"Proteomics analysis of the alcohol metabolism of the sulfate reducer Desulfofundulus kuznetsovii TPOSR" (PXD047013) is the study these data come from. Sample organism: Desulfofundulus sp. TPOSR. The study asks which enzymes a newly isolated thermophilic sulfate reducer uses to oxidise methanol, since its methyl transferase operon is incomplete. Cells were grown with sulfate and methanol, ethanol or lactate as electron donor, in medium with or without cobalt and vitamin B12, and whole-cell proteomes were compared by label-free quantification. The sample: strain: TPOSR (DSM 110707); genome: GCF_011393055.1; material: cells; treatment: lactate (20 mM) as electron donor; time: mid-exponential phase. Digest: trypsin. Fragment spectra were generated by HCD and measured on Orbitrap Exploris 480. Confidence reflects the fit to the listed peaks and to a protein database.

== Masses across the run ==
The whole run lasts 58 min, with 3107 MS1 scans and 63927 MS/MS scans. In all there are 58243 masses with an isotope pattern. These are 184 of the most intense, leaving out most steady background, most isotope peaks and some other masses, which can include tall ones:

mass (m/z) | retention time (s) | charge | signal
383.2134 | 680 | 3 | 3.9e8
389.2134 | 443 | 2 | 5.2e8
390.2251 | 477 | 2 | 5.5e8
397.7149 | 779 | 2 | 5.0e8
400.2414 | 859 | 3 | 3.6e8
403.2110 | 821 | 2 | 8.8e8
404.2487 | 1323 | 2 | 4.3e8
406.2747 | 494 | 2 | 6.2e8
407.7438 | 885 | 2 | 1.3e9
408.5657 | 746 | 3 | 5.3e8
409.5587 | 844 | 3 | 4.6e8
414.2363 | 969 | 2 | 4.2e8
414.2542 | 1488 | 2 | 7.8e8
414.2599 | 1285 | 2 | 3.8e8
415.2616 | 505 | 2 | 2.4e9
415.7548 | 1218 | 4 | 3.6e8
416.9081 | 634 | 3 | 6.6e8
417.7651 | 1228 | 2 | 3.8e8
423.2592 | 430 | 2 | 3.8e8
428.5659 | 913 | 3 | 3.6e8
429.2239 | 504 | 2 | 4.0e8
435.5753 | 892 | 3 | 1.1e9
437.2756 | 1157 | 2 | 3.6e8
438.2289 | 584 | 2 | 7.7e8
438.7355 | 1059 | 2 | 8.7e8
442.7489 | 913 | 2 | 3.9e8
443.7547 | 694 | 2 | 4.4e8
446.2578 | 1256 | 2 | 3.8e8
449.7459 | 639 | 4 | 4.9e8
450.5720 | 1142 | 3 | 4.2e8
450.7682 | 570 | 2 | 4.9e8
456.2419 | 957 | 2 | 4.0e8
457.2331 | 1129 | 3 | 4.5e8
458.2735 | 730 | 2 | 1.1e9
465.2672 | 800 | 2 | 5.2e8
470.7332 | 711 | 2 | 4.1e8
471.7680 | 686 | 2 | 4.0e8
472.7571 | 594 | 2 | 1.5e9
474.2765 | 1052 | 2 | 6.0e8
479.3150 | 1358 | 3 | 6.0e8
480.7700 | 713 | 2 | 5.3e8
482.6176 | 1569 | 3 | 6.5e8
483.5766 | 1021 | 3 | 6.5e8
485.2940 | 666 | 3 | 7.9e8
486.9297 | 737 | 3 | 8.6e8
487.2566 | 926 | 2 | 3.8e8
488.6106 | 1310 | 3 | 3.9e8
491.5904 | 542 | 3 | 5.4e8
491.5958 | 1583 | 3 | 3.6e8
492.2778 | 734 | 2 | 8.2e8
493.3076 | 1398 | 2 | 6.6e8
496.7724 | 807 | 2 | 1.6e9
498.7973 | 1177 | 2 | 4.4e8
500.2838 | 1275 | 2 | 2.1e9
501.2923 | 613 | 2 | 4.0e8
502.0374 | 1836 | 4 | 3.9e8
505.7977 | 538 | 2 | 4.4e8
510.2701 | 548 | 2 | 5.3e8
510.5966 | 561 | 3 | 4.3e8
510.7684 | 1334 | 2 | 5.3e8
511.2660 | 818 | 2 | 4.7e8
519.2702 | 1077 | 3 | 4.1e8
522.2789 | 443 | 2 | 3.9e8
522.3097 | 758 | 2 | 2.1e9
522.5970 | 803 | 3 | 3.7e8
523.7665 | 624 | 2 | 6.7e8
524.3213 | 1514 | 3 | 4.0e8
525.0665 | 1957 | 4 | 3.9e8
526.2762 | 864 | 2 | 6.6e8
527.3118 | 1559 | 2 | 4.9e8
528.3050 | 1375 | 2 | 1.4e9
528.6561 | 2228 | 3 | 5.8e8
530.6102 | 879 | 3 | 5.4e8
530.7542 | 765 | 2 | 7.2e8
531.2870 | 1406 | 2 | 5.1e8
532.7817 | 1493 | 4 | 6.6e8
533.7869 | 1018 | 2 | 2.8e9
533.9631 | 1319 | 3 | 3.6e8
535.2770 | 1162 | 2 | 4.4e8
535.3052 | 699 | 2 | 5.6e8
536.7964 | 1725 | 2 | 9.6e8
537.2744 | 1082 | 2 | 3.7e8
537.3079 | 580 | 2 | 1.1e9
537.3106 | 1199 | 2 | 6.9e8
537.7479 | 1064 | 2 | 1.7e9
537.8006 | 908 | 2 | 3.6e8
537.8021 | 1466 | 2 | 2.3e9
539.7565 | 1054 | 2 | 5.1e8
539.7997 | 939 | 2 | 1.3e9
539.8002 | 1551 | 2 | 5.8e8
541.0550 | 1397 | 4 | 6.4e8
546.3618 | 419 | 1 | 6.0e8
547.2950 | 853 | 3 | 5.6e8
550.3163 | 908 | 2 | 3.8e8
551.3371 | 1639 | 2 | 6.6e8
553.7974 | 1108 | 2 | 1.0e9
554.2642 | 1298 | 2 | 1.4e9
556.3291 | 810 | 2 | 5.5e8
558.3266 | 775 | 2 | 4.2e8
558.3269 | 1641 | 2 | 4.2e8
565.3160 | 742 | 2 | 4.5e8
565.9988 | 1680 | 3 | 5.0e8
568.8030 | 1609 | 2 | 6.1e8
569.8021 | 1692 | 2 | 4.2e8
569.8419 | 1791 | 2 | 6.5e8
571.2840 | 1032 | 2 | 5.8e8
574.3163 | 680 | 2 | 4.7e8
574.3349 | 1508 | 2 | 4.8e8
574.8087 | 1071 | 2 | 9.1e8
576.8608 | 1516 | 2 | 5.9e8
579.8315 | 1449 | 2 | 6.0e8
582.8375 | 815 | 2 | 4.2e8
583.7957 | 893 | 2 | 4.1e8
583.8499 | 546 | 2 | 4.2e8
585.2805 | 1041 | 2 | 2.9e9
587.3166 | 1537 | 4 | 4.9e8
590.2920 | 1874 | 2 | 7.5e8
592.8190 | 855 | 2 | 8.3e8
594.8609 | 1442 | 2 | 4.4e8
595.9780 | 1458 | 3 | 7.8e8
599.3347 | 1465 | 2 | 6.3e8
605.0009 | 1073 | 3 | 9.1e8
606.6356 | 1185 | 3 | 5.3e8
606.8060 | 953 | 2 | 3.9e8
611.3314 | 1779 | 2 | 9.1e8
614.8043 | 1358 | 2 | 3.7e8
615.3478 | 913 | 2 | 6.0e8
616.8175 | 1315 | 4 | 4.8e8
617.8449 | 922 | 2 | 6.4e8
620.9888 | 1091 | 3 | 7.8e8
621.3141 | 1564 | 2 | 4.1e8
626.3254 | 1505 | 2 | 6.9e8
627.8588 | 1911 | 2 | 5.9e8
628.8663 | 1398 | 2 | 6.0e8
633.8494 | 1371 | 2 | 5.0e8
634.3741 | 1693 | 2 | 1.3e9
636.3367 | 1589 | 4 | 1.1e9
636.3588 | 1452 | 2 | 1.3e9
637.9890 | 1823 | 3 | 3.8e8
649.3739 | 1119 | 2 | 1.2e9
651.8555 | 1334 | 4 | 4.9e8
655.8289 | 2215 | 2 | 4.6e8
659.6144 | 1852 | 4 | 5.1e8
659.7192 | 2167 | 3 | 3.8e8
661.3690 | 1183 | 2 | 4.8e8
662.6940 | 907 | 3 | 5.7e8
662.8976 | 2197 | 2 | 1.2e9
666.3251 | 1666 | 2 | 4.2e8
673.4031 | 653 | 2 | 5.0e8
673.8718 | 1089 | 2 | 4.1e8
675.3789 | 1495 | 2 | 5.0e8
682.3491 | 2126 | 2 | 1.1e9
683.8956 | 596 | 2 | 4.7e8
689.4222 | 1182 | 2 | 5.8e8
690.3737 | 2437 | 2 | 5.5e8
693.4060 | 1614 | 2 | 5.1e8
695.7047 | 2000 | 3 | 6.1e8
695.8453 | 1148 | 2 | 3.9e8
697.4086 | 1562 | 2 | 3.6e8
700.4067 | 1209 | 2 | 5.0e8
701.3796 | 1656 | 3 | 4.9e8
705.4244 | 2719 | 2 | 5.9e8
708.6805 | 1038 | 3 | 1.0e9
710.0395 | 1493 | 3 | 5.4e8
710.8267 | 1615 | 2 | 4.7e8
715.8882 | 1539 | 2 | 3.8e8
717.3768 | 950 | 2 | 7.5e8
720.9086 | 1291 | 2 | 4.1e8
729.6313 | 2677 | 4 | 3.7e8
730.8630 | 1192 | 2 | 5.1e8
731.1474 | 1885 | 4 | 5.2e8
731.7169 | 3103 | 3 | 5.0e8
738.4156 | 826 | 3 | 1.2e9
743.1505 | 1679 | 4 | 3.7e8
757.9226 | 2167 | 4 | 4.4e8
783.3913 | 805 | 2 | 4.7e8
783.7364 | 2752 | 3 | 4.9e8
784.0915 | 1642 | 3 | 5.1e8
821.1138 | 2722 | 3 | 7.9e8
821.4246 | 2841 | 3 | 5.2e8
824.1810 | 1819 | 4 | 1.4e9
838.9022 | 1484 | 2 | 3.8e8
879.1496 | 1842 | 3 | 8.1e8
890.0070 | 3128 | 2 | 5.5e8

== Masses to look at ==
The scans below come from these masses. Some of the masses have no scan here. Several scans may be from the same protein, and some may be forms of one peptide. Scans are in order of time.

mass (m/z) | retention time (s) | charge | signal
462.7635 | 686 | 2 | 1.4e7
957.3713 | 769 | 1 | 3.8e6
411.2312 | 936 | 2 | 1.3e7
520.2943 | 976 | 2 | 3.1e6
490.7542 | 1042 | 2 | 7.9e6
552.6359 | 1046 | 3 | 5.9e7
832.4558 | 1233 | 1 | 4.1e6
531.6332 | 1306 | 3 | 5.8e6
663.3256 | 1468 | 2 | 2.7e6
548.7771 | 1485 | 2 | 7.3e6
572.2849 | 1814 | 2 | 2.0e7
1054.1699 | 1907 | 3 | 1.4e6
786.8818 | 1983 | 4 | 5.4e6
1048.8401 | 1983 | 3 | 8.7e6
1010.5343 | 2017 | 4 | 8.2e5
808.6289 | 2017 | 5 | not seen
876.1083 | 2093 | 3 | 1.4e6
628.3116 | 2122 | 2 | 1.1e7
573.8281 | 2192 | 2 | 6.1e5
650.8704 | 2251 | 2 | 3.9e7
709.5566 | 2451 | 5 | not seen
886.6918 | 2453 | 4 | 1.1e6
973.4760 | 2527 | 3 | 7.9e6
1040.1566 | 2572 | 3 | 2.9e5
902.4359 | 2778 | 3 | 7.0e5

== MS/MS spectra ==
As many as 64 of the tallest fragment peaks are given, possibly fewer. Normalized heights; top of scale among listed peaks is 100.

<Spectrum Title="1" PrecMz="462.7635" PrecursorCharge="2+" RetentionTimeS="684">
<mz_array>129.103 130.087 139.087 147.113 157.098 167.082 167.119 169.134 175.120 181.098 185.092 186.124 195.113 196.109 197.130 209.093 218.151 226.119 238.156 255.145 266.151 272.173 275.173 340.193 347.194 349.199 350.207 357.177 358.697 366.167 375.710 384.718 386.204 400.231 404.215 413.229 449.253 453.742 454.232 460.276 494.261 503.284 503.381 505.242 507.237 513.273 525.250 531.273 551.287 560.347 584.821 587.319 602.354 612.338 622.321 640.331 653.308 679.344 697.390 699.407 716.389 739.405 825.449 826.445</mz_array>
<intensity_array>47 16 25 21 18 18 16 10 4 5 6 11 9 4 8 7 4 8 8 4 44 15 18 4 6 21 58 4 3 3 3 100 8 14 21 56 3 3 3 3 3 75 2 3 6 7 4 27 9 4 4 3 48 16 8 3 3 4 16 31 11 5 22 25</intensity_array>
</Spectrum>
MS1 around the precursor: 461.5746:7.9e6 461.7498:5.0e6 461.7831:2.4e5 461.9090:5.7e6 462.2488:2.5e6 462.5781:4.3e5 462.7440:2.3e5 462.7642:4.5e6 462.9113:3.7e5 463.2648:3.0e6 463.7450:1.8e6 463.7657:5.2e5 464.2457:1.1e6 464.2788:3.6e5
Proposed peptide: no reliable match

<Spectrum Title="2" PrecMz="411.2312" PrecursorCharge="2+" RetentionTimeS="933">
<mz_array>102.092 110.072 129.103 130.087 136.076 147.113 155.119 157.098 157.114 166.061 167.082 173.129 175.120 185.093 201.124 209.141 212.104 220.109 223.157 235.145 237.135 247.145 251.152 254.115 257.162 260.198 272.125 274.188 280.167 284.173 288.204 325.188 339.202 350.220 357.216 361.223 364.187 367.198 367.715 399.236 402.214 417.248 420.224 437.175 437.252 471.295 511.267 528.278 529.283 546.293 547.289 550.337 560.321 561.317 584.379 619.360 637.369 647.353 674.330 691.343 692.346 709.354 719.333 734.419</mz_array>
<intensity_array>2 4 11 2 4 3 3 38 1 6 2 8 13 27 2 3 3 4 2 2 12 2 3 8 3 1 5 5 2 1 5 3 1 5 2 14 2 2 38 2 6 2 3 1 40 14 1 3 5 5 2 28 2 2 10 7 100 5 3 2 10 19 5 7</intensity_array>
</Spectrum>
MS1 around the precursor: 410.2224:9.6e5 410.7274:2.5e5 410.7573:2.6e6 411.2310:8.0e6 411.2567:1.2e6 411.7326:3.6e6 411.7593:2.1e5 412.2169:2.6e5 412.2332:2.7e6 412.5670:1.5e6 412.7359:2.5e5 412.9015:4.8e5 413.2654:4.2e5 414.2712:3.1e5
Proposed peptide: SPSIYVR
Reliability: 0.99
Source protein: Isoleucine--tRNA ligase (ileS, A0A1M6CHS0, Desulfofundulus thermosubterraneus)
What each peak is: immonium Y = 136.076 | a2 = 157.098 | b2-H2O = 167.082 | internal SI-CO = 173.129 | y1 = 175.120 | b2 = 185.093 | internal SI = 201.124 | b3-H2O = 254.115 | y2-NH3 = 257.162 | b3 = 272.125 | y2 = 274.188 | internal SIY = 364.187 | b4-H2O = 367.198 | y6++ = 367.715 | y3-NH3 = 420.224 | y3 = 437.252 | y4 = 550.337 | y5-H2O = 619.360 | y5 = 637.369 | y6 = 734.419
Looks chimeric with: VHIPNIK (2+, m/z 410.76): y1 = 147.113 | b2 = 237.135 | y2 = 260.198 | b3 = 350.220 | y4 = 471.295 | b5 = 561.317 | y5 = 584.379

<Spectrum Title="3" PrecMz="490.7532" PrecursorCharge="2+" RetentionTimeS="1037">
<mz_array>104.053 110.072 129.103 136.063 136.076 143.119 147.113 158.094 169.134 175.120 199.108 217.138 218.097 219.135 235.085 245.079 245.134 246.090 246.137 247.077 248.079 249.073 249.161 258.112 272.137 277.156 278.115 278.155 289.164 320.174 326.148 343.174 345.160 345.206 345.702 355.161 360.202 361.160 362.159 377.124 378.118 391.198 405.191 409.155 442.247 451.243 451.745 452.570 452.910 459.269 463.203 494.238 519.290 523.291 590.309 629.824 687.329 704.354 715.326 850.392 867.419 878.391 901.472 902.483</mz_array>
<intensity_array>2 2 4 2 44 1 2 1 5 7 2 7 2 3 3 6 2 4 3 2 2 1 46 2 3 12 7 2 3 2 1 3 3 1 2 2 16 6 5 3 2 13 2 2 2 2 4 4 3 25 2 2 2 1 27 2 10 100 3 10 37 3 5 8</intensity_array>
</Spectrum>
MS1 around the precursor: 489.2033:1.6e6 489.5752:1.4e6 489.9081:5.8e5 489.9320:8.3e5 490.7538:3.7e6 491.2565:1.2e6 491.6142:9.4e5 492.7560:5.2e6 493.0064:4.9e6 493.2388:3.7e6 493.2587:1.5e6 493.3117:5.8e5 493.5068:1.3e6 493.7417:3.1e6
Proposed peptide: IYNMVANR
Reliability: 0.99
Source protein: Isoleucine--tRNA ligase (ileS, A0A1M6CHS0, Desulfofundulus thermosubterraneus)
What each peak is: immonium M = 104.053 | immonium Y = 136.076 | y1-NH3 = 158.094 | y1 = 175.120 | internal NM-CO = 218.097 | internal NM = 246.090 | a2 = 249.161 | y2-NH3 = 272.137 | b2 = 277.156 | internal YN = 278.115 | y2 = 289.164 | y3-NH3 = 343.174 | internal NMV = 345.160 | y3 = 360.202 | b3 = 391.198 | internal YNM = 409.155 | y4-NH3 = 442.247 | y4 = 459.269 | y5 = 590.309 | y6-NH3 = 687.329 | y6 = 704.354 | y7-NH3 = 850.392 | y7 = 867.419

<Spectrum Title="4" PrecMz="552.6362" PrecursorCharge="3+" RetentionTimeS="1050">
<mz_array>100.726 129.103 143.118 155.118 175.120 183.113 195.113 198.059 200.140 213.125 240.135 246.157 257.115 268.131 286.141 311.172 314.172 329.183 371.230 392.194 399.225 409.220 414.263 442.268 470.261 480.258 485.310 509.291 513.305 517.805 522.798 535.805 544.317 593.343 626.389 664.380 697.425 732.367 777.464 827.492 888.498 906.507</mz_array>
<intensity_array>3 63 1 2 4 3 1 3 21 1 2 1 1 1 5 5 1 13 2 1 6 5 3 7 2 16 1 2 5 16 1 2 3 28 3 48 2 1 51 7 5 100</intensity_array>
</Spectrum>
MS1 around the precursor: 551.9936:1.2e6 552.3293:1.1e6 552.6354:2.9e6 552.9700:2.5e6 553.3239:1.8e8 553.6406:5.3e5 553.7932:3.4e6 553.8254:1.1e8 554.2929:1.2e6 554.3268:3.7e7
Proposed peptide: AVLTHGFVVDEQGRK
Reliability: 0.60
Source protein: Isoleucine--tRNA ligase (ileS, A0A1M6CHS0, Desulfofundulus thermosubterraneus), if the peptide is right
What each peak is: y1-H2O = 129.103 | a2 = 143.118 | internal VVD = 314.172 | internal LTHG = 409.220 | y6 = 732.367 | b9-H2O = 906.507

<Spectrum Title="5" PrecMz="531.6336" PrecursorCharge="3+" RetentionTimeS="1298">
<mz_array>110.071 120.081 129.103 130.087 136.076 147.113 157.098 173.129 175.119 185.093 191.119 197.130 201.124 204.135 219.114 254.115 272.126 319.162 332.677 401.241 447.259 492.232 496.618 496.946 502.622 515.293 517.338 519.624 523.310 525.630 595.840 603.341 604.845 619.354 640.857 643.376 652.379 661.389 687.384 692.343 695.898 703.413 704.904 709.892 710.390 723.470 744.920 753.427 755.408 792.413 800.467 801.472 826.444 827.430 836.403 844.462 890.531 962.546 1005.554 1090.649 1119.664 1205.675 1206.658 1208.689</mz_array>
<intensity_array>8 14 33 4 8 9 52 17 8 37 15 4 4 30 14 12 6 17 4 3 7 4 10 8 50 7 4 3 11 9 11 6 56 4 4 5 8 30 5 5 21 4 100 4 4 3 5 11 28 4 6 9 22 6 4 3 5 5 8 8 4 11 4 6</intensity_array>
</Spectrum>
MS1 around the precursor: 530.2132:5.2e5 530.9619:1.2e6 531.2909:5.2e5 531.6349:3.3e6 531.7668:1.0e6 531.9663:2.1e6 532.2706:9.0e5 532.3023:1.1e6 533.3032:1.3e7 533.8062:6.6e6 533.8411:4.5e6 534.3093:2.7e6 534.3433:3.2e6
Against scan 2, this peptide measures about 771.43 Da heavier. Shared peaks include that scan's b2 and b3. Moved by the same mass, divided by the ion's charge: scan 2's y3 to 1208.689 (y10 here), y6++ to 753.427 (y13++ here).
Proposed peptide: SPSIYVRFPVKDGK
Reliability: 0.99
Source protein: Isoleucine--tRNA ligase (ileS, A0A1M6CHS0, Desulfofundulus thermosubterraneus)
What each peak is: immonium F = 120.081 | y1-H2O = 129.103 | y1-NH3 = 130.087 | immonium Y = 136.076 | y1 = 147.113 | a2 = 157.098 | internal SI-CO = 173.129 | b2 = 185.093 | internal PV = 197.130 | internal SI = 201.124 | y2 = 204.135 | b3-H2O = 254.115 | b3 = 272.126 | y3 = 319.162 | y4 = 447.259 | y13+++ = 502.622 | y9++ = 523.310 | precursor-H2O+++ = 525.630 | y10-H2O++ = 595.840 | y10++ = 604.845 | y6 = 643.376 | y11-H2O++ = 652.379 | y11++ = 661.389 | y12-H2O++ = 695.898 | y12++ = 704.904 | y13-NH3++ = 744.920 | y13++ = 753.427 | y10 = 1208.689

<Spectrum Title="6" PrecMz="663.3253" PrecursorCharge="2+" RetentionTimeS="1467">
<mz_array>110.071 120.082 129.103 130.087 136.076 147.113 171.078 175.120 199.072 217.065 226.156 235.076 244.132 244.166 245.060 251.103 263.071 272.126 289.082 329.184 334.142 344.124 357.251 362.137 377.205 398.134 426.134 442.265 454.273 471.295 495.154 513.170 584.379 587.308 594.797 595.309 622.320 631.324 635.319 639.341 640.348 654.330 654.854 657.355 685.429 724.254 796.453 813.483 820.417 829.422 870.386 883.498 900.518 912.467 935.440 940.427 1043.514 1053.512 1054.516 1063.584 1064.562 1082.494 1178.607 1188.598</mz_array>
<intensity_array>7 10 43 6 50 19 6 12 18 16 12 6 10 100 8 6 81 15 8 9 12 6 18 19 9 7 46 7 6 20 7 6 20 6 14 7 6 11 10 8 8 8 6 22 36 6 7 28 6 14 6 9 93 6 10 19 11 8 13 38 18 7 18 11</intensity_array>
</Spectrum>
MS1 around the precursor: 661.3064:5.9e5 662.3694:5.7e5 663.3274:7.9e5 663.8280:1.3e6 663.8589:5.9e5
Proposed peptide: M(ox)DYSQTLNLPK
Reliability: 0.99
Source protein: Isoleucine--tRNA ligase (ileS, A0A1M6CHS0, Desulfofundulus thermosubterraneus)
What each peak is: y1-H2O = 129.103 | y1-NH3 = 130.087 | immonium Y = 136.076 | y1 = 147.113 | b2-CH4SO = 199.072 | y2-H2O = 226.156 | a2 = 235.076 | y2 = 244.166 | b2-H2O = 245.060 | internal YS = 251.103 | b2 = 263.071 | internal TLN = 329.184 | y3 = 357.251 | b3-CH4SO = 362.137 | a3 = 398.134 | b3 = 426.134 | internal TLNL = 442.265 | y4-NH3 = 454.273 | y4 = 471.295 | b4-H2O = 495.154 | b4 = 513.170 | y5 = 584.379 | precursor-CH4SO++ = 631.324 | y6 = 685.429 | y7-NH3 = 796.453 | y7 = 813.483 | y8-NH3 = 883.498 | y8 = 900.518 | y9 = 1063.584 | b9 = 1082.494 | y10 = 1178.607
Looks chimeric with: DGVIADYDVTEK (2+, m/z 662.82): b3 = 272.126 | y3 = 377.205 | y8 = 940.427 | y9 = 1053.512

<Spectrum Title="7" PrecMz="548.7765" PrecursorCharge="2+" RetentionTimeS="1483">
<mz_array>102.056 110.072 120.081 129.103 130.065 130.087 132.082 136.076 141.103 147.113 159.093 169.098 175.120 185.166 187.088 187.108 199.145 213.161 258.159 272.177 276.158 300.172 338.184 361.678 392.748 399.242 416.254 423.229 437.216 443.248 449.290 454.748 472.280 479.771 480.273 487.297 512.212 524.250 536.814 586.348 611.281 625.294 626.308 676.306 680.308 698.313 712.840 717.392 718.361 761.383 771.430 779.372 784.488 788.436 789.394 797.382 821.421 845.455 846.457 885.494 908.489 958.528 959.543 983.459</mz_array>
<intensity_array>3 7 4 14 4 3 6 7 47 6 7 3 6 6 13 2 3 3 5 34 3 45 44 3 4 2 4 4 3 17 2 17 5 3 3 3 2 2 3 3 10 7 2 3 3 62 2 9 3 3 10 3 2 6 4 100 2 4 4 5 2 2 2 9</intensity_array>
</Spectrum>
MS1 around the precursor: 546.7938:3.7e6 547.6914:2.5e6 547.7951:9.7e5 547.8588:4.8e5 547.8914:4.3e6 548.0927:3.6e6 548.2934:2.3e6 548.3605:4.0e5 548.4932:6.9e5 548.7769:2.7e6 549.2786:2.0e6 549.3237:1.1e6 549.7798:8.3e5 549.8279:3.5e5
Proposed peptide: LWVSSADYR
Reliability: 0.99
Source protein: Isoleucine--tRNA ligase (ileS, A0A1M6CHS0, Desulfofundulus thermosubterraneus)
What each peak is: immonium Y = 136.076 | immonium W = 159.093 | internal VS-H2O = 169.098 | y1 = 175.120 | internal VS = 187.108 | a2 = 272.177 | b2 = 300.172 | y2 = 338.184 | b3 = 399.242 | y4 = 524.250 | y5 = 611.281 | y6-H2O = 680.308 | y6 = 698.313 | y7-H2O = 779.372 | y7 = 797.382 | y8 = 983.459

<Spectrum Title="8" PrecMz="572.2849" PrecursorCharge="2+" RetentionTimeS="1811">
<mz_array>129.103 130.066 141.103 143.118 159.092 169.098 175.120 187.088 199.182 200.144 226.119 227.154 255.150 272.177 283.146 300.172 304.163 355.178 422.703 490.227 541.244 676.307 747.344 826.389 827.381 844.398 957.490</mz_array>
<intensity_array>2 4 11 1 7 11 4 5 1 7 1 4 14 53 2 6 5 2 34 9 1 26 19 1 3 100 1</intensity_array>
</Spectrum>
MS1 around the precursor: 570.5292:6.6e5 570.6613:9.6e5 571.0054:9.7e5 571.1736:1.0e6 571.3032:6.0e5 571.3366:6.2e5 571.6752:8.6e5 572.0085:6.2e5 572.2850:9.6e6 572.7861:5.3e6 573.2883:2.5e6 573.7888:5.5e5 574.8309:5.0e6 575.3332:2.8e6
Proposed peptide: WIPAWGEER
Reliability: 0.99
Source protein: Isoleucine--tRNA ligase (ileS, A0A1M6CHS0, Desulfofundulus thermosubterraneus)
What each peak is: internal PA-CO = 141.103 | immonium W = 159.092 | internal PA = 169.098 | y1 = 175.120 | a2 = 272.177 | b2 = 300.172 | y2 = 304.163 | internal PAW = 355.178 | y7++ = 422.703 | y4 = 490.227 | internal PAWGE = 541.244 | y5 = 676.307 | y6 = 747.344 | y7-H2O = 826.389 | y7 = 844.398 | y8 = 957.490

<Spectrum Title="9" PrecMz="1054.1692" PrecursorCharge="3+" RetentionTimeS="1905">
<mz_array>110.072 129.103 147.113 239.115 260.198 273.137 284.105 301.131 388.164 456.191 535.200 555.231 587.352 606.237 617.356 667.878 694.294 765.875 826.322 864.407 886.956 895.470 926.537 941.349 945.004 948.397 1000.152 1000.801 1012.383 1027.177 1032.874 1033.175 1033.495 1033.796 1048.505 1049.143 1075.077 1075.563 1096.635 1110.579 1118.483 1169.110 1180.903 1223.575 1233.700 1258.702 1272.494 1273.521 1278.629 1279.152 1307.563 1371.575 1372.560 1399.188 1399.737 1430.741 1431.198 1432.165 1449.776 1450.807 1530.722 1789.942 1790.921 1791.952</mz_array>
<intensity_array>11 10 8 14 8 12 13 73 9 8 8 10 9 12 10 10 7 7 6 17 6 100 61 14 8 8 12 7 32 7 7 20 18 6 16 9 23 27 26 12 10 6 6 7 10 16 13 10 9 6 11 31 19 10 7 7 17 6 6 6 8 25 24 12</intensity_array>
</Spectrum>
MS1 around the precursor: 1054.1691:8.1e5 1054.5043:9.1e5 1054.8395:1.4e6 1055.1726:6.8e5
Proposed peptide: YHSM(ox)AGYDAPYVPGWDTHGLPIEQQAIK
Reliability: 0.99
Source protein: Isoleucine--tRNA ligase (ileS, A0A1M6CHS0, Desulfofundulus thermosubterraneus)
What each peak is: immonium H = 110.072 | y1-H2O = 129.103 | y1 = 147.113 | internal TH = 239.115 | y2 = 260.198 | a2 = 273.137 | b2 = 301.131 | b3 = 388.164 | internal PGWD = 456.191 | b4 = 535.200 | y5 = 587.352 | b5 = 606.237 | y11++ = 617.356 | y12++ = 667.878 | internal PGWDTH = 694.294 | b7 = 826.322 | y16-NH3++ = 886.956 | y16++ = 895.470 | y8 = 926.537 | b8 = 941.349 | y17++ = 945.004 | b9 = 1012.383 | y10 = 1096.635 | y20++ = 1110.579 | y11 = 1233.700 | b11 = 1272.494 | b12 = 1371.575 | y13 = 1449.776 | y16 = 1789.942

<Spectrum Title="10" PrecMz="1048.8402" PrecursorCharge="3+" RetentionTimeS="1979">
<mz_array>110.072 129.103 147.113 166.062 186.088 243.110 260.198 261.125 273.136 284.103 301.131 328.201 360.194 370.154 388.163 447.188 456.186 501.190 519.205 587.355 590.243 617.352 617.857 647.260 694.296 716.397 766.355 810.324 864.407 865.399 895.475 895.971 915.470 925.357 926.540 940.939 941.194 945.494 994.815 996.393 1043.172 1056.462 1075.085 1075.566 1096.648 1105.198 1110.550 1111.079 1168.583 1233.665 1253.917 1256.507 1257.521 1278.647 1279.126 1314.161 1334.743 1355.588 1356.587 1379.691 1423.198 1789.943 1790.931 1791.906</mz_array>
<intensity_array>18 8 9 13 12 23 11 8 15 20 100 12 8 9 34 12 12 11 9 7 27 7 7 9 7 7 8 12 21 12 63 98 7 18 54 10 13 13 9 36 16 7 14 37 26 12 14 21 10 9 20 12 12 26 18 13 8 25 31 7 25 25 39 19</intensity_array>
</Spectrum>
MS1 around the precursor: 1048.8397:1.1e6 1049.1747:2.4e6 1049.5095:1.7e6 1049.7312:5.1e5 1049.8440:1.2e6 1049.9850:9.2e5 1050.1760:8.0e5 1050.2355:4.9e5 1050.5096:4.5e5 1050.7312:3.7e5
Against scan 9, this peptide measures about 15.99 Da lighter. The peaks in common include scan 9's y1, y2, y5, y8, y10, y11++, y16 and y16++. Shifted by that mass: scan 9's b4 to 519.205, b5 to 590.243, b7 to 810.324, b8 to 925.357, b9 to 996.393.
Proposed peptide: YHSMAGYDAPYVPGWDTHGLPIEQQAIK
Reliability: 0.99
Source protein: Isoleucine--tRNA ligase (ileS, A0A1M6CHS0, Desulfofundulus thermosubterraneus)
What each peak is: immonium H = 110.072 | y1-H2O = 129.103 | y1 = 147.113 | y2 = 260.198 | internal PY = 261.125 | a2 = 273.136 | b2 = 301.131 | internal PYV = 360.194 | b3-H2O = 370.154 | b3 = 388.163 | internal YDAP = 447.188 | internal PGWD = 456.186 | b4-H2O = 501.190 | b4 = 519.205 | y5 = 587.355 | b5 = 590.243 | y11++ = 617.352 | y11++ 13C = 617.857 | b6 = 647.260 | internal PGWDTH = 694.296 | y6 = 716.397 | b7 = 810.324 | y16++ = 895.475 | y16++ 13C = 895.971 | b8 = 925.357 | y8 = 926.540 | b9 = 996.393 | precursor-NH3+++ = 1043.172 | y10 = 1096.648 | b11 = 1256.507 | b11 13C = 1257.521 | y12 = 1334.743 | b12 = 1355.588 | b12 13C = 1356.587 | y16 = 1789.943 | y16 13C = 1790.931

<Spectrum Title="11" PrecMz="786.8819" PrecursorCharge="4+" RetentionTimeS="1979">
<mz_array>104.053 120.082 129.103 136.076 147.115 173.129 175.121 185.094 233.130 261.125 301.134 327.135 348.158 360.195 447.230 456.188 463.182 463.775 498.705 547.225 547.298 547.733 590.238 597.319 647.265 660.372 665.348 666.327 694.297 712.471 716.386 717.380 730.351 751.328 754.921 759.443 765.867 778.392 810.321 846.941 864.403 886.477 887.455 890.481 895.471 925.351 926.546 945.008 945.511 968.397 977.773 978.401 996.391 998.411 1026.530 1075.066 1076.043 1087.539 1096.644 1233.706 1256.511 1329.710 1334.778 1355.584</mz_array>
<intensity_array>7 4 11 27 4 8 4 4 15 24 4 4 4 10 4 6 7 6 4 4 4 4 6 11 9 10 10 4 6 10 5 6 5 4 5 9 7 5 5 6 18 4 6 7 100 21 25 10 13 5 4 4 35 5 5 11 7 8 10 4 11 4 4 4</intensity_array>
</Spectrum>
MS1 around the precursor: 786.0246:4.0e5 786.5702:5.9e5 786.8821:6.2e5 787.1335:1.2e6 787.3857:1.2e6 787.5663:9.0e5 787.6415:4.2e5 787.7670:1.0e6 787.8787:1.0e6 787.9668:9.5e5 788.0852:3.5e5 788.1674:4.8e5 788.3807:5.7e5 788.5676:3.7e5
The same neutral mass as scan 10, at another charge and at about the same time. The peaks in common include that scan's b9, b11, b12, y1, y6, y8, y10 and y16++.
Proposed peptide: YHSMAGYDAPYVPGWDTHGLPIEQQAIK
Reliability: 0.99
Source protein: Isoleucine--tRNA ligase (ileS, A0A1M6CHS0, Desulfofundulus thermosubterraneus)
What each peak is: immonium M = 104.053 | y1-H2O = 129.103 | immonium Y = 136.076 | y1 = 147.115 | internal PY-CO = 233.130 | internal PY = 261.125 | b2 = 301.134 | internal PYV = 360.195 | internal PGWD = 456.188 | b8++ = 463.182 | y8++ = 463.775 | b9++ = 498.705 | b10++ = 547.225 | b5 = 590.238 | y16+++ = 597.319 | b6 = 647.265 | internal PGWDTH = 694.297 | y6 = 716.386 | b7 = 810.321 | y15++ = 846.941 | y16-H2O++ = 886.477 | y16++ = 895.471 | b8 = 925.351 | y8 = 926.546 | y17++ = 945.008 | y17++ 13C = 945.511 | a9 = 968.397 | b9-H2O = 978.401 | b9 = 996.391 | y18++ = 1026.530 | y19++ = 1075.066 | y10 = 1096.644 | y11 = 1233.706 | b11 = 1256.511 | y12 = 1334.778 | b12 = 1355.584

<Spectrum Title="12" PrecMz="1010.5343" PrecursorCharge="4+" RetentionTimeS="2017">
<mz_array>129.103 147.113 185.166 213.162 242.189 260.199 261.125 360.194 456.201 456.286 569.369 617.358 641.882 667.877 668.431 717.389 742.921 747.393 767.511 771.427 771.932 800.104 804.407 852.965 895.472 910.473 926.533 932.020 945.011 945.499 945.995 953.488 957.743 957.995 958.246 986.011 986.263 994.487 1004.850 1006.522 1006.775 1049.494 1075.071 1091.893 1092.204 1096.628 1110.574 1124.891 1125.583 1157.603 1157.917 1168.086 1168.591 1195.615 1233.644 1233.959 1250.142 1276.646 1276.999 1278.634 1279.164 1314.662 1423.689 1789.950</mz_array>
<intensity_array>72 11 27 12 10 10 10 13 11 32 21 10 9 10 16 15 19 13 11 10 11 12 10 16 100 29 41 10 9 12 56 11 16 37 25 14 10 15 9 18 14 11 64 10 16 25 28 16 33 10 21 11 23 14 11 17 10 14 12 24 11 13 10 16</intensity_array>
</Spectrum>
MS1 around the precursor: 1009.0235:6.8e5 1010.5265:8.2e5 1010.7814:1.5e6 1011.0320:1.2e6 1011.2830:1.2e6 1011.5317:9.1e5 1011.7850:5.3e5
Relative to scan 10, this peptide measures about 894.61 Da heavier. The peaks in common include scan 10's y1, y2, y8, y10, y11++, y16 and y16++.
Proposed peptide: VLKDIVVKYHSMAGYDAPYVPGWDTHGLPIEQQAIK
Reliability: 0.99
Source protein: Isoleucine--tRNA ligase (ileS, A0A1M6CHS0, Desulfofundulus thermosubterraneus)
What each peak is: y1-H2O = 129.103 | y1 = 147.113 | a2 = 185.166 | b2 = 213.162 | y2-H2O = 242.189 | y2 = 260.199 | internal PY = 261.125 | internal PYV = 360.194 | b4 = 456.286 | b5 = 569.369 | y11++ = 617.358 | b11++ = 641.882 | y12++ = 667.877 | b6 = 668.431 | b13++ = 742.921 | b7 = 767.511 | b14++ = 771.427 | b14++ 13C = 771.932 | b15++ = 852.965 | y16++ = 895.472 | b16++ = 910.473 | y8 = 926.533 | y17++ = 945.011 | b17++ = 945.995 | b18-NH3++ = 986.011 | y27+++ = 994.487 | y19++ = 1075.071 | y10 = 1096.628 | y20++ = 1110.574 | b20++ = 1125.583 | y21++ = 1168.086 | y21++ 13C = 1168.591 | y16 = 1789.950

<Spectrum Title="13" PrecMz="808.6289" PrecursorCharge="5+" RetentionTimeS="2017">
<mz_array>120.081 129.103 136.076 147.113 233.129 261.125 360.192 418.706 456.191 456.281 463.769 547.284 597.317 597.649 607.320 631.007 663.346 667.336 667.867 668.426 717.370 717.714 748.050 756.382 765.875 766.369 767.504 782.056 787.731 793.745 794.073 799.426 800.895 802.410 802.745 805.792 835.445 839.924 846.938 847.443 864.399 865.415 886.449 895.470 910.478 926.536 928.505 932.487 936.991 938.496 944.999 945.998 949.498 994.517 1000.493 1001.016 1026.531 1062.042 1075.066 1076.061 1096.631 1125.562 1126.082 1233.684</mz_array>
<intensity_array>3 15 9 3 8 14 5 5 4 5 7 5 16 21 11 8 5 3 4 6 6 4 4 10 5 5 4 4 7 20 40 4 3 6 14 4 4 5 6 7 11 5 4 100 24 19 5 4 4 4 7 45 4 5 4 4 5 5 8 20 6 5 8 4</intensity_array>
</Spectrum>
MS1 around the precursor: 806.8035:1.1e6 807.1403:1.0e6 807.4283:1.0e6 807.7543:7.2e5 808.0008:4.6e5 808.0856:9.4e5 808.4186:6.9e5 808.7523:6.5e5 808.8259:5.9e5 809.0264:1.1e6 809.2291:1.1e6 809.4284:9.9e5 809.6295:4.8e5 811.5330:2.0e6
Same neutral mass as scan 12, at another charge and at about the same time. The peaks in common include scan 12's b17++, y1, y8, y10, y12++, y16++, y17++ and y19++.
Proposed peptide: VLKDIVVKYHSMAGYDAPYVPGWDTHGLPIEQQAIK
Reliability: 0.90
Source protein: Isoleucine--tRNA ligase (ileS, A0A1M6CHS0, Desulfofundulus thermosubterraneus)
What each peak is: y1-H2O = 129.103 | immonium Y = 136.076 | y1 = 147.113 | internal PY-CO = 233.129 | internal PY = 261.125 | internal PYV = 360.192 | internal PGWD = 456.191 | b4 = 456.281 | y8++ = 463.769 | y16+++ = 597.317 | y16+++ 13C = 597.649 | b16+++ = 607.320 | b17+++ = 631.007 | b18+++ = 663.346 | y12++ = 667.867 | b6 = 668.426 | b19+++ = 717.714 | b7 = 767.504 | y15++ = 846.938 | y15++ 13C = 847.443 | y16-H2O++ = 886.449 | y16++ = 895.470 | b16++ = 910.478 | y8 = 926.536 | b17-H2O++ = 936.991 | y17++ = 944.999 | b17++ = 945.998 | b18++ = 994.517 | y18++ = 1026.531 | y19++ = 1075.066 | b19++ = 1076.061 | y10 = 1096.631 | y11 = 1233.684

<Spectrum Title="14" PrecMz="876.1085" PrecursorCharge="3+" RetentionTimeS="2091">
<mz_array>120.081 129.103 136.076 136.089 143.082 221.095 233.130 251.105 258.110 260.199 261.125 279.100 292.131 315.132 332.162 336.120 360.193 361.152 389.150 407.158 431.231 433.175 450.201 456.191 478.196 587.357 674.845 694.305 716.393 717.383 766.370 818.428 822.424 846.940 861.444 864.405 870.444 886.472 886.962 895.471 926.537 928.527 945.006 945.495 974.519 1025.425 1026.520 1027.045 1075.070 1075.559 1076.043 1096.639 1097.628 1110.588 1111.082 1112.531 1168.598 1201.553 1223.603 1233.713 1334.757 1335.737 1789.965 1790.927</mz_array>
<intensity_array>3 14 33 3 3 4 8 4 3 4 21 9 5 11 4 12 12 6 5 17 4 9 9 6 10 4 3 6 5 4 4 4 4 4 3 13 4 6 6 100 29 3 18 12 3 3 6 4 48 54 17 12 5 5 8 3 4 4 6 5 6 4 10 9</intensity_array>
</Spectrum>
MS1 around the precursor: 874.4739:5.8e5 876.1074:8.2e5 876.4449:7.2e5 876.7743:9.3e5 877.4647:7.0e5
Against scan 11, the neutral mass is about 518.19 Da lighter. The peaks in common include that scan's y10, y11, y12, y15++, y16++, y17++, y18++ and y19++. Moved by the same mass: scan 11's b7 to 292.131 (b3 here), b8 to 407.158 (b4 here), b9 to 478.196 (b5 here).
Proposed peptide: AGYDAPYVPGWDTHGLPIEQQAIK
Reliability: 0.99
Source protein: Isoleucine--tRNA ligase (ileS, A0A1M6CHS0, Desulfofundulus thermosubterraneus)
What each peak is: y1-H2O = 129.103 | immonium Y = 136.076 | internal GY = 221.095 | internal PY-CO = 233.130 | internal YD-CO = 251.105 | internal EQ = 258.110 | y2 = 260.199 | internal PY = 261.125 | internal YD = 279.100 | b3 = 292.131 | internal APY = 332.162 | internal GYD = 336.120 | internal PYV = 360.193 | b4-H2O = 389.150 | b4 = 407.158 | internal APYV = 431.231 | a5 = 450.201 | internal PGWD = 456.191 | b5 = 478.196 | y5 = 587.357 | y6 = 716.393 | y14++ = 818.428 | y15++ = 846.940 | precursor-NH3+++ = 870.444 | y16-H2O++ = 886.472 | y16-NH3++ = 886.962 | y16++ = 895.471 | y8 = 926.537 | y17++ = 945.006 | y18++ = 1026.520 | y19++ = 1075.070 | y10 = 1096.639 | y20++ = 1110.588 | y20++ 13C = 1111.082 | y11 = 1233.713 | y12 = 1334.757 | y16 = 1789.965

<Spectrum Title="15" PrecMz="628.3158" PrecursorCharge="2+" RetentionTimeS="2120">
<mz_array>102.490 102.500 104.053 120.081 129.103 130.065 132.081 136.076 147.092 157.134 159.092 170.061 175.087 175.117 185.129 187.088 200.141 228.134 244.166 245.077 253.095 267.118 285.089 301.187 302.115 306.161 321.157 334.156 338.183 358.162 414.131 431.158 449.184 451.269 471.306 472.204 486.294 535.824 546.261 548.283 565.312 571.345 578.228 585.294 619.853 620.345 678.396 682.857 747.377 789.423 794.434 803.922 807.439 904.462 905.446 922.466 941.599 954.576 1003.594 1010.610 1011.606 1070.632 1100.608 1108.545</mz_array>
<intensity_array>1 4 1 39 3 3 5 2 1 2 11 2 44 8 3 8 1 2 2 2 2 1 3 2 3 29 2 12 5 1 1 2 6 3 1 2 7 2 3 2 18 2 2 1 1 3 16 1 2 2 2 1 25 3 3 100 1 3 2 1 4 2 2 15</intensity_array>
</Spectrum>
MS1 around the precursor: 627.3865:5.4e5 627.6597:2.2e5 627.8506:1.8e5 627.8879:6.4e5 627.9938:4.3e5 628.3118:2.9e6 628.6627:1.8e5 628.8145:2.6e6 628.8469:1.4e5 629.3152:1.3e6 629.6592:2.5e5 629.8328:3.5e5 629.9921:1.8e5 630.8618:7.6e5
Proposed peptide: FWDEINIYR
Reliability: 0.90
Source protein: Isoleucine--tRNA ligase (ileS, A0A1M6CHS0, Desulfofundulus thermosubterraneus)
What each peak is: immonium F = 120.081 | immonium Y = 136.076 | immonium W = 159.092 | y1 = 175.117 | internal IN-CO = 200.141 | internal IN = 228.134 | internal DE = 245.077 | internal WD = 302.115 | a2 = 306.161 | y2-NH3 = 321.157 | b2 = 334.156 | y2 = 338.183 | internal DEI = 358.162 | internal WDE = 431.158 | b3 = 449.184 | y3 = 451.269 | internal DEIN = 472.204 | y8-NH3++ = 546.261 | y4-NH3 = 548.283 | y4 = 565.312 | b4 = 578.228 | y5 = 678.396 | y6-H2O = 789.423 | y6 = 807.439 | y7-H2O = 904.462 | y7-NH3 = 905.446 | y7 = 922.466 | y8 = 1108.545

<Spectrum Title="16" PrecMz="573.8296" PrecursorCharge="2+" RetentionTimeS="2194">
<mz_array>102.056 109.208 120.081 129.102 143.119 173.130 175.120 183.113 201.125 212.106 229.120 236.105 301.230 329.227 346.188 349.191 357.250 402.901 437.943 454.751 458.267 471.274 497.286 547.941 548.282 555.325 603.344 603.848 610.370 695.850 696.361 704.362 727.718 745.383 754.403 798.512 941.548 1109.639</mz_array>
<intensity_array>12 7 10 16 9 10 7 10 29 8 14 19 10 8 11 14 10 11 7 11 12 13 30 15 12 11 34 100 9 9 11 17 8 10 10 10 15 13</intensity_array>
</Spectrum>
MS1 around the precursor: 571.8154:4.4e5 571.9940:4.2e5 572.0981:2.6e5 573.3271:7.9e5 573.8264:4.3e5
Proposed peptide: no reliable match

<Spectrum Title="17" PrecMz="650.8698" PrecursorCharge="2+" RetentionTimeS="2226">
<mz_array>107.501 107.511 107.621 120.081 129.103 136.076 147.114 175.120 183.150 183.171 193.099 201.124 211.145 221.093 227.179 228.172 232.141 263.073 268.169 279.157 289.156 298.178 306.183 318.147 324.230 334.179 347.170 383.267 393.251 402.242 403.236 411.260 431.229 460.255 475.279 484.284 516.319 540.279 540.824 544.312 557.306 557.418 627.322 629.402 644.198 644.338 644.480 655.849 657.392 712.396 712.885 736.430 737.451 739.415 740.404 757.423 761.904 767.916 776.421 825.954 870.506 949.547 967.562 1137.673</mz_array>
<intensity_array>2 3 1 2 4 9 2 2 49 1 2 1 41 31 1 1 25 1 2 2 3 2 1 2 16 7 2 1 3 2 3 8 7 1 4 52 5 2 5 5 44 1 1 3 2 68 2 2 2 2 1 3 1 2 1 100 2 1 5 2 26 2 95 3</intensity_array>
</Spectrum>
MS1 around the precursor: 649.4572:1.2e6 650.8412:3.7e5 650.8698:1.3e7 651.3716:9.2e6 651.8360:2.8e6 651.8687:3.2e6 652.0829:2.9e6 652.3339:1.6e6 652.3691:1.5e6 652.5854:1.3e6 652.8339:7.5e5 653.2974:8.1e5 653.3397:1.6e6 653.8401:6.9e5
Proposed peptide: YGLPILSPIDGR
Reliability: 0.99
Source protein: Isoleucine--tRNA ligase (ileS, A0A1M6CHS0, Desulfofundulus thermosubterraneus)
What each peak is: immonium Y = 136.076 | y1 = 175.120 | internal LP-CO = 183.150 | a2 = 193.099 | internal LS = 201.124 | internal LP = 211.145 | b2 = 221.093 | y2 = 232.141 | internal GLP = 268.169 | internal LSP = 298.178 | a3 = 306.183 | internal LPI = 324.230 | b3 = 334.179 | y3 = 347.170 | a4 = 403.236 | internal PILS = 411.260 | b4 = 431.229 | y4 = 460.255 | y9-H2O++ = 475.279 | y9++ = 484.284 | a5 = 516.319 | y5-NH3 = 540.279 | y10++ = 540.824 | b5 = 544.312 | y5 = 557.306 | y6-NH3 = 627.322 | a6 = 629.402 | y6 = 644.338 | b6 = 657.392 | y7-H2O = 739.415 | y7-NH3 = 740.404 | y7 = 757.423 | y8 = 870.506 | y9-H2O = 949.547 | y9 = 967.562 | y11 = 1137.673

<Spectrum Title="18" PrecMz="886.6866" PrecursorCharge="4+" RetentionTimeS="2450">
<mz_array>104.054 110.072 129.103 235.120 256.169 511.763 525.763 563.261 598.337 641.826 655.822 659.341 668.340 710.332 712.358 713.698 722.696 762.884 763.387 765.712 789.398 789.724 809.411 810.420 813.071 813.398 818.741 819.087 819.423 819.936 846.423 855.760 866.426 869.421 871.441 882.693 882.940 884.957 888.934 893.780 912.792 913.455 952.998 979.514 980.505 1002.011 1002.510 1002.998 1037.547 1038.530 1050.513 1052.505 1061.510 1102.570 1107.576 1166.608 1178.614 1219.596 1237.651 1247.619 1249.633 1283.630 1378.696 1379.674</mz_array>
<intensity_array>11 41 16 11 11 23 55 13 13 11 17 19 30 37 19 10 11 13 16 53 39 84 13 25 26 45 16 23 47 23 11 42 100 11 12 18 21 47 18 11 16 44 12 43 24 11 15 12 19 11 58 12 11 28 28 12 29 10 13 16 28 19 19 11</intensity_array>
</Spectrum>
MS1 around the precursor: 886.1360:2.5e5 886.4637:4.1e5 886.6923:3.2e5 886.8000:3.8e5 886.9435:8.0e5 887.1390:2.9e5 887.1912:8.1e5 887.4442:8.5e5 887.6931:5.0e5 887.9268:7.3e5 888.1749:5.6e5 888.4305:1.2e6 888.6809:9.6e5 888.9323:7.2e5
Proposed peptide: LGVRGDWEHPYLTLMPHYEAAQIGVFGEMAR
Reliability: 0.90
Source protein: Isoleucine--tRNA ligase (ileS, A0A1M6CHS0, Desulfofundulus thermosubterraneus)
What each peak is: immonium M = 104.054 | immonium H = 110.072 | internal HP = 235.120 | b9++ = 525.763 | y5 = 563.261 | b6 = 598.337 | b11++ = 655.822 | b17+++ = 668.340 | y6 = 710.332 | b12++ = 712.358 | b18+++ = 722.696 | b13++ = 762.884 | b13++ 13C = 763.387 | b19+++ = 765.712 | b20+++ = 789.398 | y7 = 809.411 | b14-H2O++ = 810.420 | b21+++ = 813.071 | b21+++ 13C = 813.398 | b14++ = 819.423 | b22+++ = 855.760 | y8 = 866.426 | b15++ = 884.957 | b8 = 913.455 | y9 = 979.514 | b17++ = 1002.011 | b17++ 13C = 1002.510 | b9 = 1050.513 | y19-NH3++ = 1052.505 | y10 = 1107.576 | y11 = 1178.614 | y22++ = 1247.619 | y12 = 1249.633 | y13 = 1378.696

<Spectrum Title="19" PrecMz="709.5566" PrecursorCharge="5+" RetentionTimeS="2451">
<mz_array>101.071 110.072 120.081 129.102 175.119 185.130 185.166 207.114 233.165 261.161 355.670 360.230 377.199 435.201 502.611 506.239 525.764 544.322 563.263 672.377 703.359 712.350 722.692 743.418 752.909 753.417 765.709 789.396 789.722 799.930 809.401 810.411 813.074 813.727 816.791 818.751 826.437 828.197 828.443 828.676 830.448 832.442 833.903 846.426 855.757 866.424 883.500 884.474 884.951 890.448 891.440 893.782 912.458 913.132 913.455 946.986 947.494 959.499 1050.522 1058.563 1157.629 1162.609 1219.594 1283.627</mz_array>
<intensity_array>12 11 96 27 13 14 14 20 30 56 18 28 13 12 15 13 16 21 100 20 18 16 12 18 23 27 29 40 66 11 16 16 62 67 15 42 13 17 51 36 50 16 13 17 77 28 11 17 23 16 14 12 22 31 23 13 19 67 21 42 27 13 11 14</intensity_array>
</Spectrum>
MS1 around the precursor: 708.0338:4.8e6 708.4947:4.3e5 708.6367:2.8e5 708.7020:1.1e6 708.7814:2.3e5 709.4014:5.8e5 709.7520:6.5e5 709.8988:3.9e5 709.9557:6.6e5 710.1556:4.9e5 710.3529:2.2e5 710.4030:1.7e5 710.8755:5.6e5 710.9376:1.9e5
Same neutral mass as scan 18, at another charge and at about the same time. The peaks in common include that scan's b18+++, b19+++, b20+++, b21+++, b22+++, y5, y7 and y8.
Proposed peptide: LGVRGDWEHPYLTLMPHYEAAQIGVFGEMAR
Reliability: 0.99
Source protein: Isoleucine--tRNA ligase (ileS, A0A1M6CHS0, Desulfofundulus thermosubterraneus)
What each peak is: immonium Q = 101.071 | immonium H = 110.072 | immonium F = 120.081 | y1 = 175.119 | y6++ = 355.670 | y3 = 377.199 | y4 = 506.239 | b9++ = 525.764 | y5 = 563.263 | b12-H2O++ = 703.359 | b12++ = 712.350 | b18+++ = 722.692 | b19+++ = 765.709 | b20+++ = 789.396 | y7 = 809.401 | b14-H2O++ = 810.411 | b21+++ = 813.074 | b22+++ = 855.757 | y8 = 866.424 | b15++ = 884.951 | b24+++ = 912.458 | b8 = 913.455 | b9 = 1050.522

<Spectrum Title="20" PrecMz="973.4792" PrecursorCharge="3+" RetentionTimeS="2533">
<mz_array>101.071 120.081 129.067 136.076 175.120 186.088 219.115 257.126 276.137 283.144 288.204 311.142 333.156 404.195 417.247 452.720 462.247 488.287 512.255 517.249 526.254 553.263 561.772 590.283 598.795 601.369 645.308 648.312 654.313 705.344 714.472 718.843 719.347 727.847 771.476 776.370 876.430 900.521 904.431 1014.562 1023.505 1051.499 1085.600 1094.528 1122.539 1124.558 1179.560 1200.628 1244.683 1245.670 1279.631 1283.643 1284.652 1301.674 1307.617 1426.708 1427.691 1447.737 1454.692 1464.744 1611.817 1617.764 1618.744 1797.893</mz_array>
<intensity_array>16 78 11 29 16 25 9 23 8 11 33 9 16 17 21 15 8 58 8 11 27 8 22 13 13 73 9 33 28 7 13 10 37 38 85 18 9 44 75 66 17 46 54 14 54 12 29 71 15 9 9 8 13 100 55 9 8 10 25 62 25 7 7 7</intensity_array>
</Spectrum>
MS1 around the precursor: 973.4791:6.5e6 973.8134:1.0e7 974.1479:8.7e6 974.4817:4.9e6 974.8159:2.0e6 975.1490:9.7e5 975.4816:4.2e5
Proposed peptide: GRFTGEAGQFAGQFYTDANEGIIAELR
Reliability: 0.99
Source protein: Isoleucine--tRNA ligase (ileS, A0A1M6CHS0, Desulfofundulus thermosubterraneus)
What each peak is: immonium Q = 101.071 | immonium F = 120.081 | internal AG = 129.067 | immonium Y = 136.076 | y1 = 175.120 | internal GQ = 186.088 | internal FA = 219.115 | internal AGQ = 257.126 | internal QF = 276.137 | internal FY-CO = 283.144 | y2 = 288.204 | internal FY = 311.142 | internal GQF = 333.156 | internal AGQF = 404.195 | y3 = 417.247 | b9++ = 452.720 | b4 = 462.247 | y4 = 488.287 | b10-H2O++ = 517.249 | b10++ = 526.254 | b11-NH3++ = 553.263 | b11++ = 561.772 | b12++ = 590.283 | y5 = 601.369 | b13-H2O++ = 645.308 | b6 = 648.312 | b13++ = 654.313 | b14-H2O++ = 718.843 | b7 = 719.347 | b14++ = 727.847 | y7 = 771.476 | b8 = 776.370 | y8 = 900.521 | b9 = 904.431 | y9 = 1014.562 | a10 = 1023.505 | b10 = 1051.499 | y10 = 1085.600 | b11 = 1122.539 | b12 = 1179.560 | y11 = 1200.628 | a13 = 1279.631 | y12-NH3 = 1284.652 | y12 = 1301.674 | b13 = 1307.617 | b14 = 1454.692 | y13 = 1464.744 | y14 = 1611.817 | b15 = 1617.764

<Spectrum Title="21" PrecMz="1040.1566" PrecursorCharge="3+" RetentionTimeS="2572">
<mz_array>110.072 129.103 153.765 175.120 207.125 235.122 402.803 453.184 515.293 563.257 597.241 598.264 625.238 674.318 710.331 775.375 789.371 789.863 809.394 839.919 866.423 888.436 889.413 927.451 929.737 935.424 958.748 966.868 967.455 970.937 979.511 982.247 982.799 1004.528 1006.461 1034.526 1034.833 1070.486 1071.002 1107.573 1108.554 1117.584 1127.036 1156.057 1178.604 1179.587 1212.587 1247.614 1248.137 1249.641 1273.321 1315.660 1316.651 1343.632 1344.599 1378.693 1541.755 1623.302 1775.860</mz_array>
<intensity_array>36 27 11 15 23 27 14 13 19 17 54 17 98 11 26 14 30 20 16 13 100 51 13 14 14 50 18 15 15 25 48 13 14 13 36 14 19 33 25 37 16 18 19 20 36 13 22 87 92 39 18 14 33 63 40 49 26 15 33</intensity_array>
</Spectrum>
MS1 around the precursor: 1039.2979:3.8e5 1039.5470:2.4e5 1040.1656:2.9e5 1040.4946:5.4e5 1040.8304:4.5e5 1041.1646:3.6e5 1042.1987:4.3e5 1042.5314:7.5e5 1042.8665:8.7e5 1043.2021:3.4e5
Relative to scan 18, this peptide measures about 425.27 Da lighter. The peaks in common include that scan's y7, y8, y9, y10, y11, y12, y13 and y22++. Moved by the same mass, divided by the ion's charge: scan 18's b9 to 625.238 (b5 here), b17++ to 789.371 (b13++ here).
Proposed peptide: GDWEHPYLTLMPHYEAAQIGVFGEMAR
Reliability: 0.99
Source protein: Isoleucine--tRNA ligase (ileS, A0A1M6CHS0, Desulfofundulus thermosubterraneus)
What each peak is: immonium H = 110.072 | y1 = 175.120 | internal HP-CO = 207.125 | internal HP = 235.122 | y5 = 563.257 | internal PHYEA = 598.264 | b5 = 625.238 | y6 = 710.331 | b13++ = 789.371 | y7 = 809.394 | y15++ = 839.919 | y8 = 866.423 | y16++ = 888.436 | b15++ = 935.424 | b16++ = 970.937 | y9 = 979.511 | b17++ = 1006.461 | b18++ = 1070.486 | y10 = 1107.573 | y20-H2O++ = 1108.554 | y20++ = 1117.584 | b19++ = 1127.036 | y11 = 1178.604 | b10 = 1212.587 | y22++ = 1247.614 | y12 = 1249.641 | b11 = 1343.632 | y13 = 1378.693 | y14 = 1541.755 | y16 = 1775.860

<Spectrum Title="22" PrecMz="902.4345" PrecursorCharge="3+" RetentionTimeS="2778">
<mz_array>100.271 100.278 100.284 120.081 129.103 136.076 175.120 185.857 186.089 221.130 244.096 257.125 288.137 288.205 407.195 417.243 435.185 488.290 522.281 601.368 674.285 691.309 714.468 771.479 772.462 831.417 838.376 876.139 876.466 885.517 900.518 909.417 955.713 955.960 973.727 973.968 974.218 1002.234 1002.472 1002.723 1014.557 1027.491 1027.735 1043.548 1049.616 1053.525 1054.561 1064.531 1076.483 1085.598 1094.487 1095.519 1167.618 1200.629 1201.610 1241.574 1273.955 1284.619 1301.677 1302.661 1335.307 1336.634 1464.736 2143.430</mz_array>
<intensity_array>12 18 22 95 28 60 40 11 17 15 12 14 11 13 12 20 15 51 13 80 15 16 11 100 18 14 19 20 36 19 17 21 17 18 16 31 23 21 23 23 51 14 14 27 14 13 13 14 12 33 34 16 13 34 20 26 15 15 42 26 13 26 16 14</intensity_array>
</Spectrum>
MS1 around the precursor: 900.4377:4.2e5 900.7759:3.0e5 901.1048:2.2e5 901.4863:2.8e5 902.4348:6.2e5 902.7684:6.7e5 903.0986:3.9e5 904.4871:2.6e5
Compared with scan 20, this peptide measures about 213.13 Da lighter. The peaks in common include scan 20's y5, y7, y8, y9, y10, y11, y12 and y13. Shifted by that mass: scan 20's b6 to 435.185 (b4 here), b9 to 691.309 (b7 here), b10 to 838.376 (b8 here), b11 to 909.417 (b9 here), b13 to 1094.487 (b11 here).
Proposed peptide: FTGEAGQFAGQFYTDANEGIIAELR
Reliability: 0.99
Source protein: Isoleucine--tRNA ligase (ileS, A0A1M6CHS0, Desulfofundulus thermosubterraneus)
What each peak is: immonium F = 120.081 | immonium Y = 136.076 | y1 = 175.120 | internal GQ = 186.089 | a2 = 221.130 | internal NE = 244.096 | internal AGQ = 257.125 | b3-H2O = 288.137 | y2 = 288.205 | a4 = 407.195 | y3 = 417.243 | b4 = 435.185 | y4 = 488.290 | y5 = 601.368 | b7-NH3 = 674.285 | b7 = 691.309 | y7 = 771.479 | b8 = 838.376 | y8 = 900.518 | b9 = 909.417 | y9 = 1014.557 | b11-H2O = 1076.483 | y10 = 1085.598 | b11 = 1094.487 | y11 = 1200.629 | b12 = 1241.574 | y12 = 1301.677 | y13 = 1464.736

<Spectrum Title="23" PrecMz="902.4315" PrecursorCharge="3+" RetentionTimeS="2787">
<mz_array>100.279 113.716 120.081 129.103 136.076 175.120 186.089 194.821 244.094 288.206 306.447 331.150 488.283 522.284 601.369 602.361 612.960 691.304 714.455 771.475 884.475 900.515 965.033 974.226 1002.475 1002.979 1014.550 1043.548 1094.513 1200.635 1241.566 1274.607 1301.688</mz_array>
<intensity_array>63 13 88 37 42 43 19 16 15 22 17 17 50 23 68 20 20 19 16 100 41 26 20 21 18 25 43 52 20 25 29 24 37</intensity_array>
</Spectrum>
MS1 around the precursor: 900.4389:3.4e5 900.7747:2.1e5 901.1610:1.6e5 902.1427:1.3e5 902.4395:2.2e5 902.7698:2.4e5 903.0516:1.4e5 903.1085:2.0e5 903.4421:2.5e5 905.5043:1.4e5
The same precursor as scan 22 and at about the same time. The peaks in common include scan 22's y2, y4, y5, y7, y8, y9, y11 and y12.
Proposed peptide: FTGEAGQFAGQFYTDANEGIIAELR
Reliability: 0.90
Source protein: Isoleucine--tRNA ligase (ileS, A0A1M6CHS0, Desulfofundulus thermosubterraneus)
What each peak is: immonium F = 120.081 | immonium Y = 136.076 | y1 = 175.120 | internal GQ = 186.089 | internal NE = 244.094 | y2 = 288.206 | y4 = 488.283 | y5 = 601.369 | b7 = 691.304 | y6 = 714.455 | y7 = 771.475 | y8 = 900.515 | y9 = 1014.550 | y11 = 1200.635 | b12 = 1241.566 | y12 = 1301.688

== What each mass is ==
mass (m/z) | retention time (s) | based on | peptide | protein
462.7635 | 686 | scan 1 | unknown | -
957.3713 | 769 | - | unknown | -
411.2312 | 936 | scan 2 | SPSIYVR | ileS
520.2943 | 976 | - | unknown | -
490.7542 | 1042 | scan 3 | IYNMVANR | ileS
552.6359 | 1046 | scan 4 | AVLTHGFVVDEQGRK (uncertain) | ileS, if the peptide is right
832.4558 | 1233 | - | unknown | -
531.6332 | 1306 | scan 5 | SPSIYVRFPVKDGK | ileS
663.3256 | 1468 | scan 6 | M(ox)DYSQTLNLPK | ileS
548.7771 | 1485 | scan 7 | LWVSSADYR | ileS
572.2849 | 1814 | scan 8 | WIPAWGEER | ileS
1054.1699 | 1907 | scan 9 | YHSM(ox)AGYDAPYVPGWDTHGLPIEQQAIK | ileS
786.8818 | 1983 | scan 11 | YHSMAGYDAPYVPGWDTHGLPIEQQAIK | ileS
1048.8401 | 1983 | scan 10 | YHSMAGYDAPYVPGWDTHGLPIEQQAIK | ileS
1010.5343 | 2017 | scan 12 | VLKDIVVKYHSMAGYDAPYVPGWDTHGLPIEQQAIK | ileS
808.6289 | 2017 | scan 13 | VLKDIVVKYHSMAGYDAPYVPGWDTHGLPIEQQAIK | ileS
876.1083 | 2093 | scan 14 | AGYDAPYVPGWDTHGLPIEQQAIK | ileS
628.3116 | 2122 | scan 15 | FWDEINIYR | ileS
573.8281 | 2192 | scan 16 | unknown | -
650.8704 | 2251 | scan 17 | YGLPILSPIDGR | ileS
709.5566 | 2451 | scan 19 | LGVRGDWEHPYLTLMPHYEAAQIGVFGEMAR | ileS
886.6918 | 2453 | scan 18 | LGVRGDWEHPYLTLMPHYEAAQIGVFGEMAR | ileS
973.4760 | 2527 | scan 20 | GRFTGEAGQFAGQFYTDANEGIIAELR | ileS
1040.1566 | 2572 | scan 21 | GDWEHPYLTLMPHYEAAQIGVFGEMAR | ileS
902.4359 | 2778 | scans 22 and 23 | FTGEAGQFAGQFYTDANEGIIAELR | ileS

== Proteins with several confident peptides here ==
- Scans 2, 3, 5, 6, 7, 8, 9, 10, 11, 12, 13, 14, 15, 17, 18, 19, 20, 21, 22 and 23: 15 peptides of Isoleucine--tRNA ligase (ileS, A0A1M6CHS0, Desulfofundulus thermosubterraneus). These scans cover residues 1-11, 30-38, 72-107, 143-173, 206-219, 340-378, 431-447 and 623-631 of its 931 residues. Scan 4 may belong here too.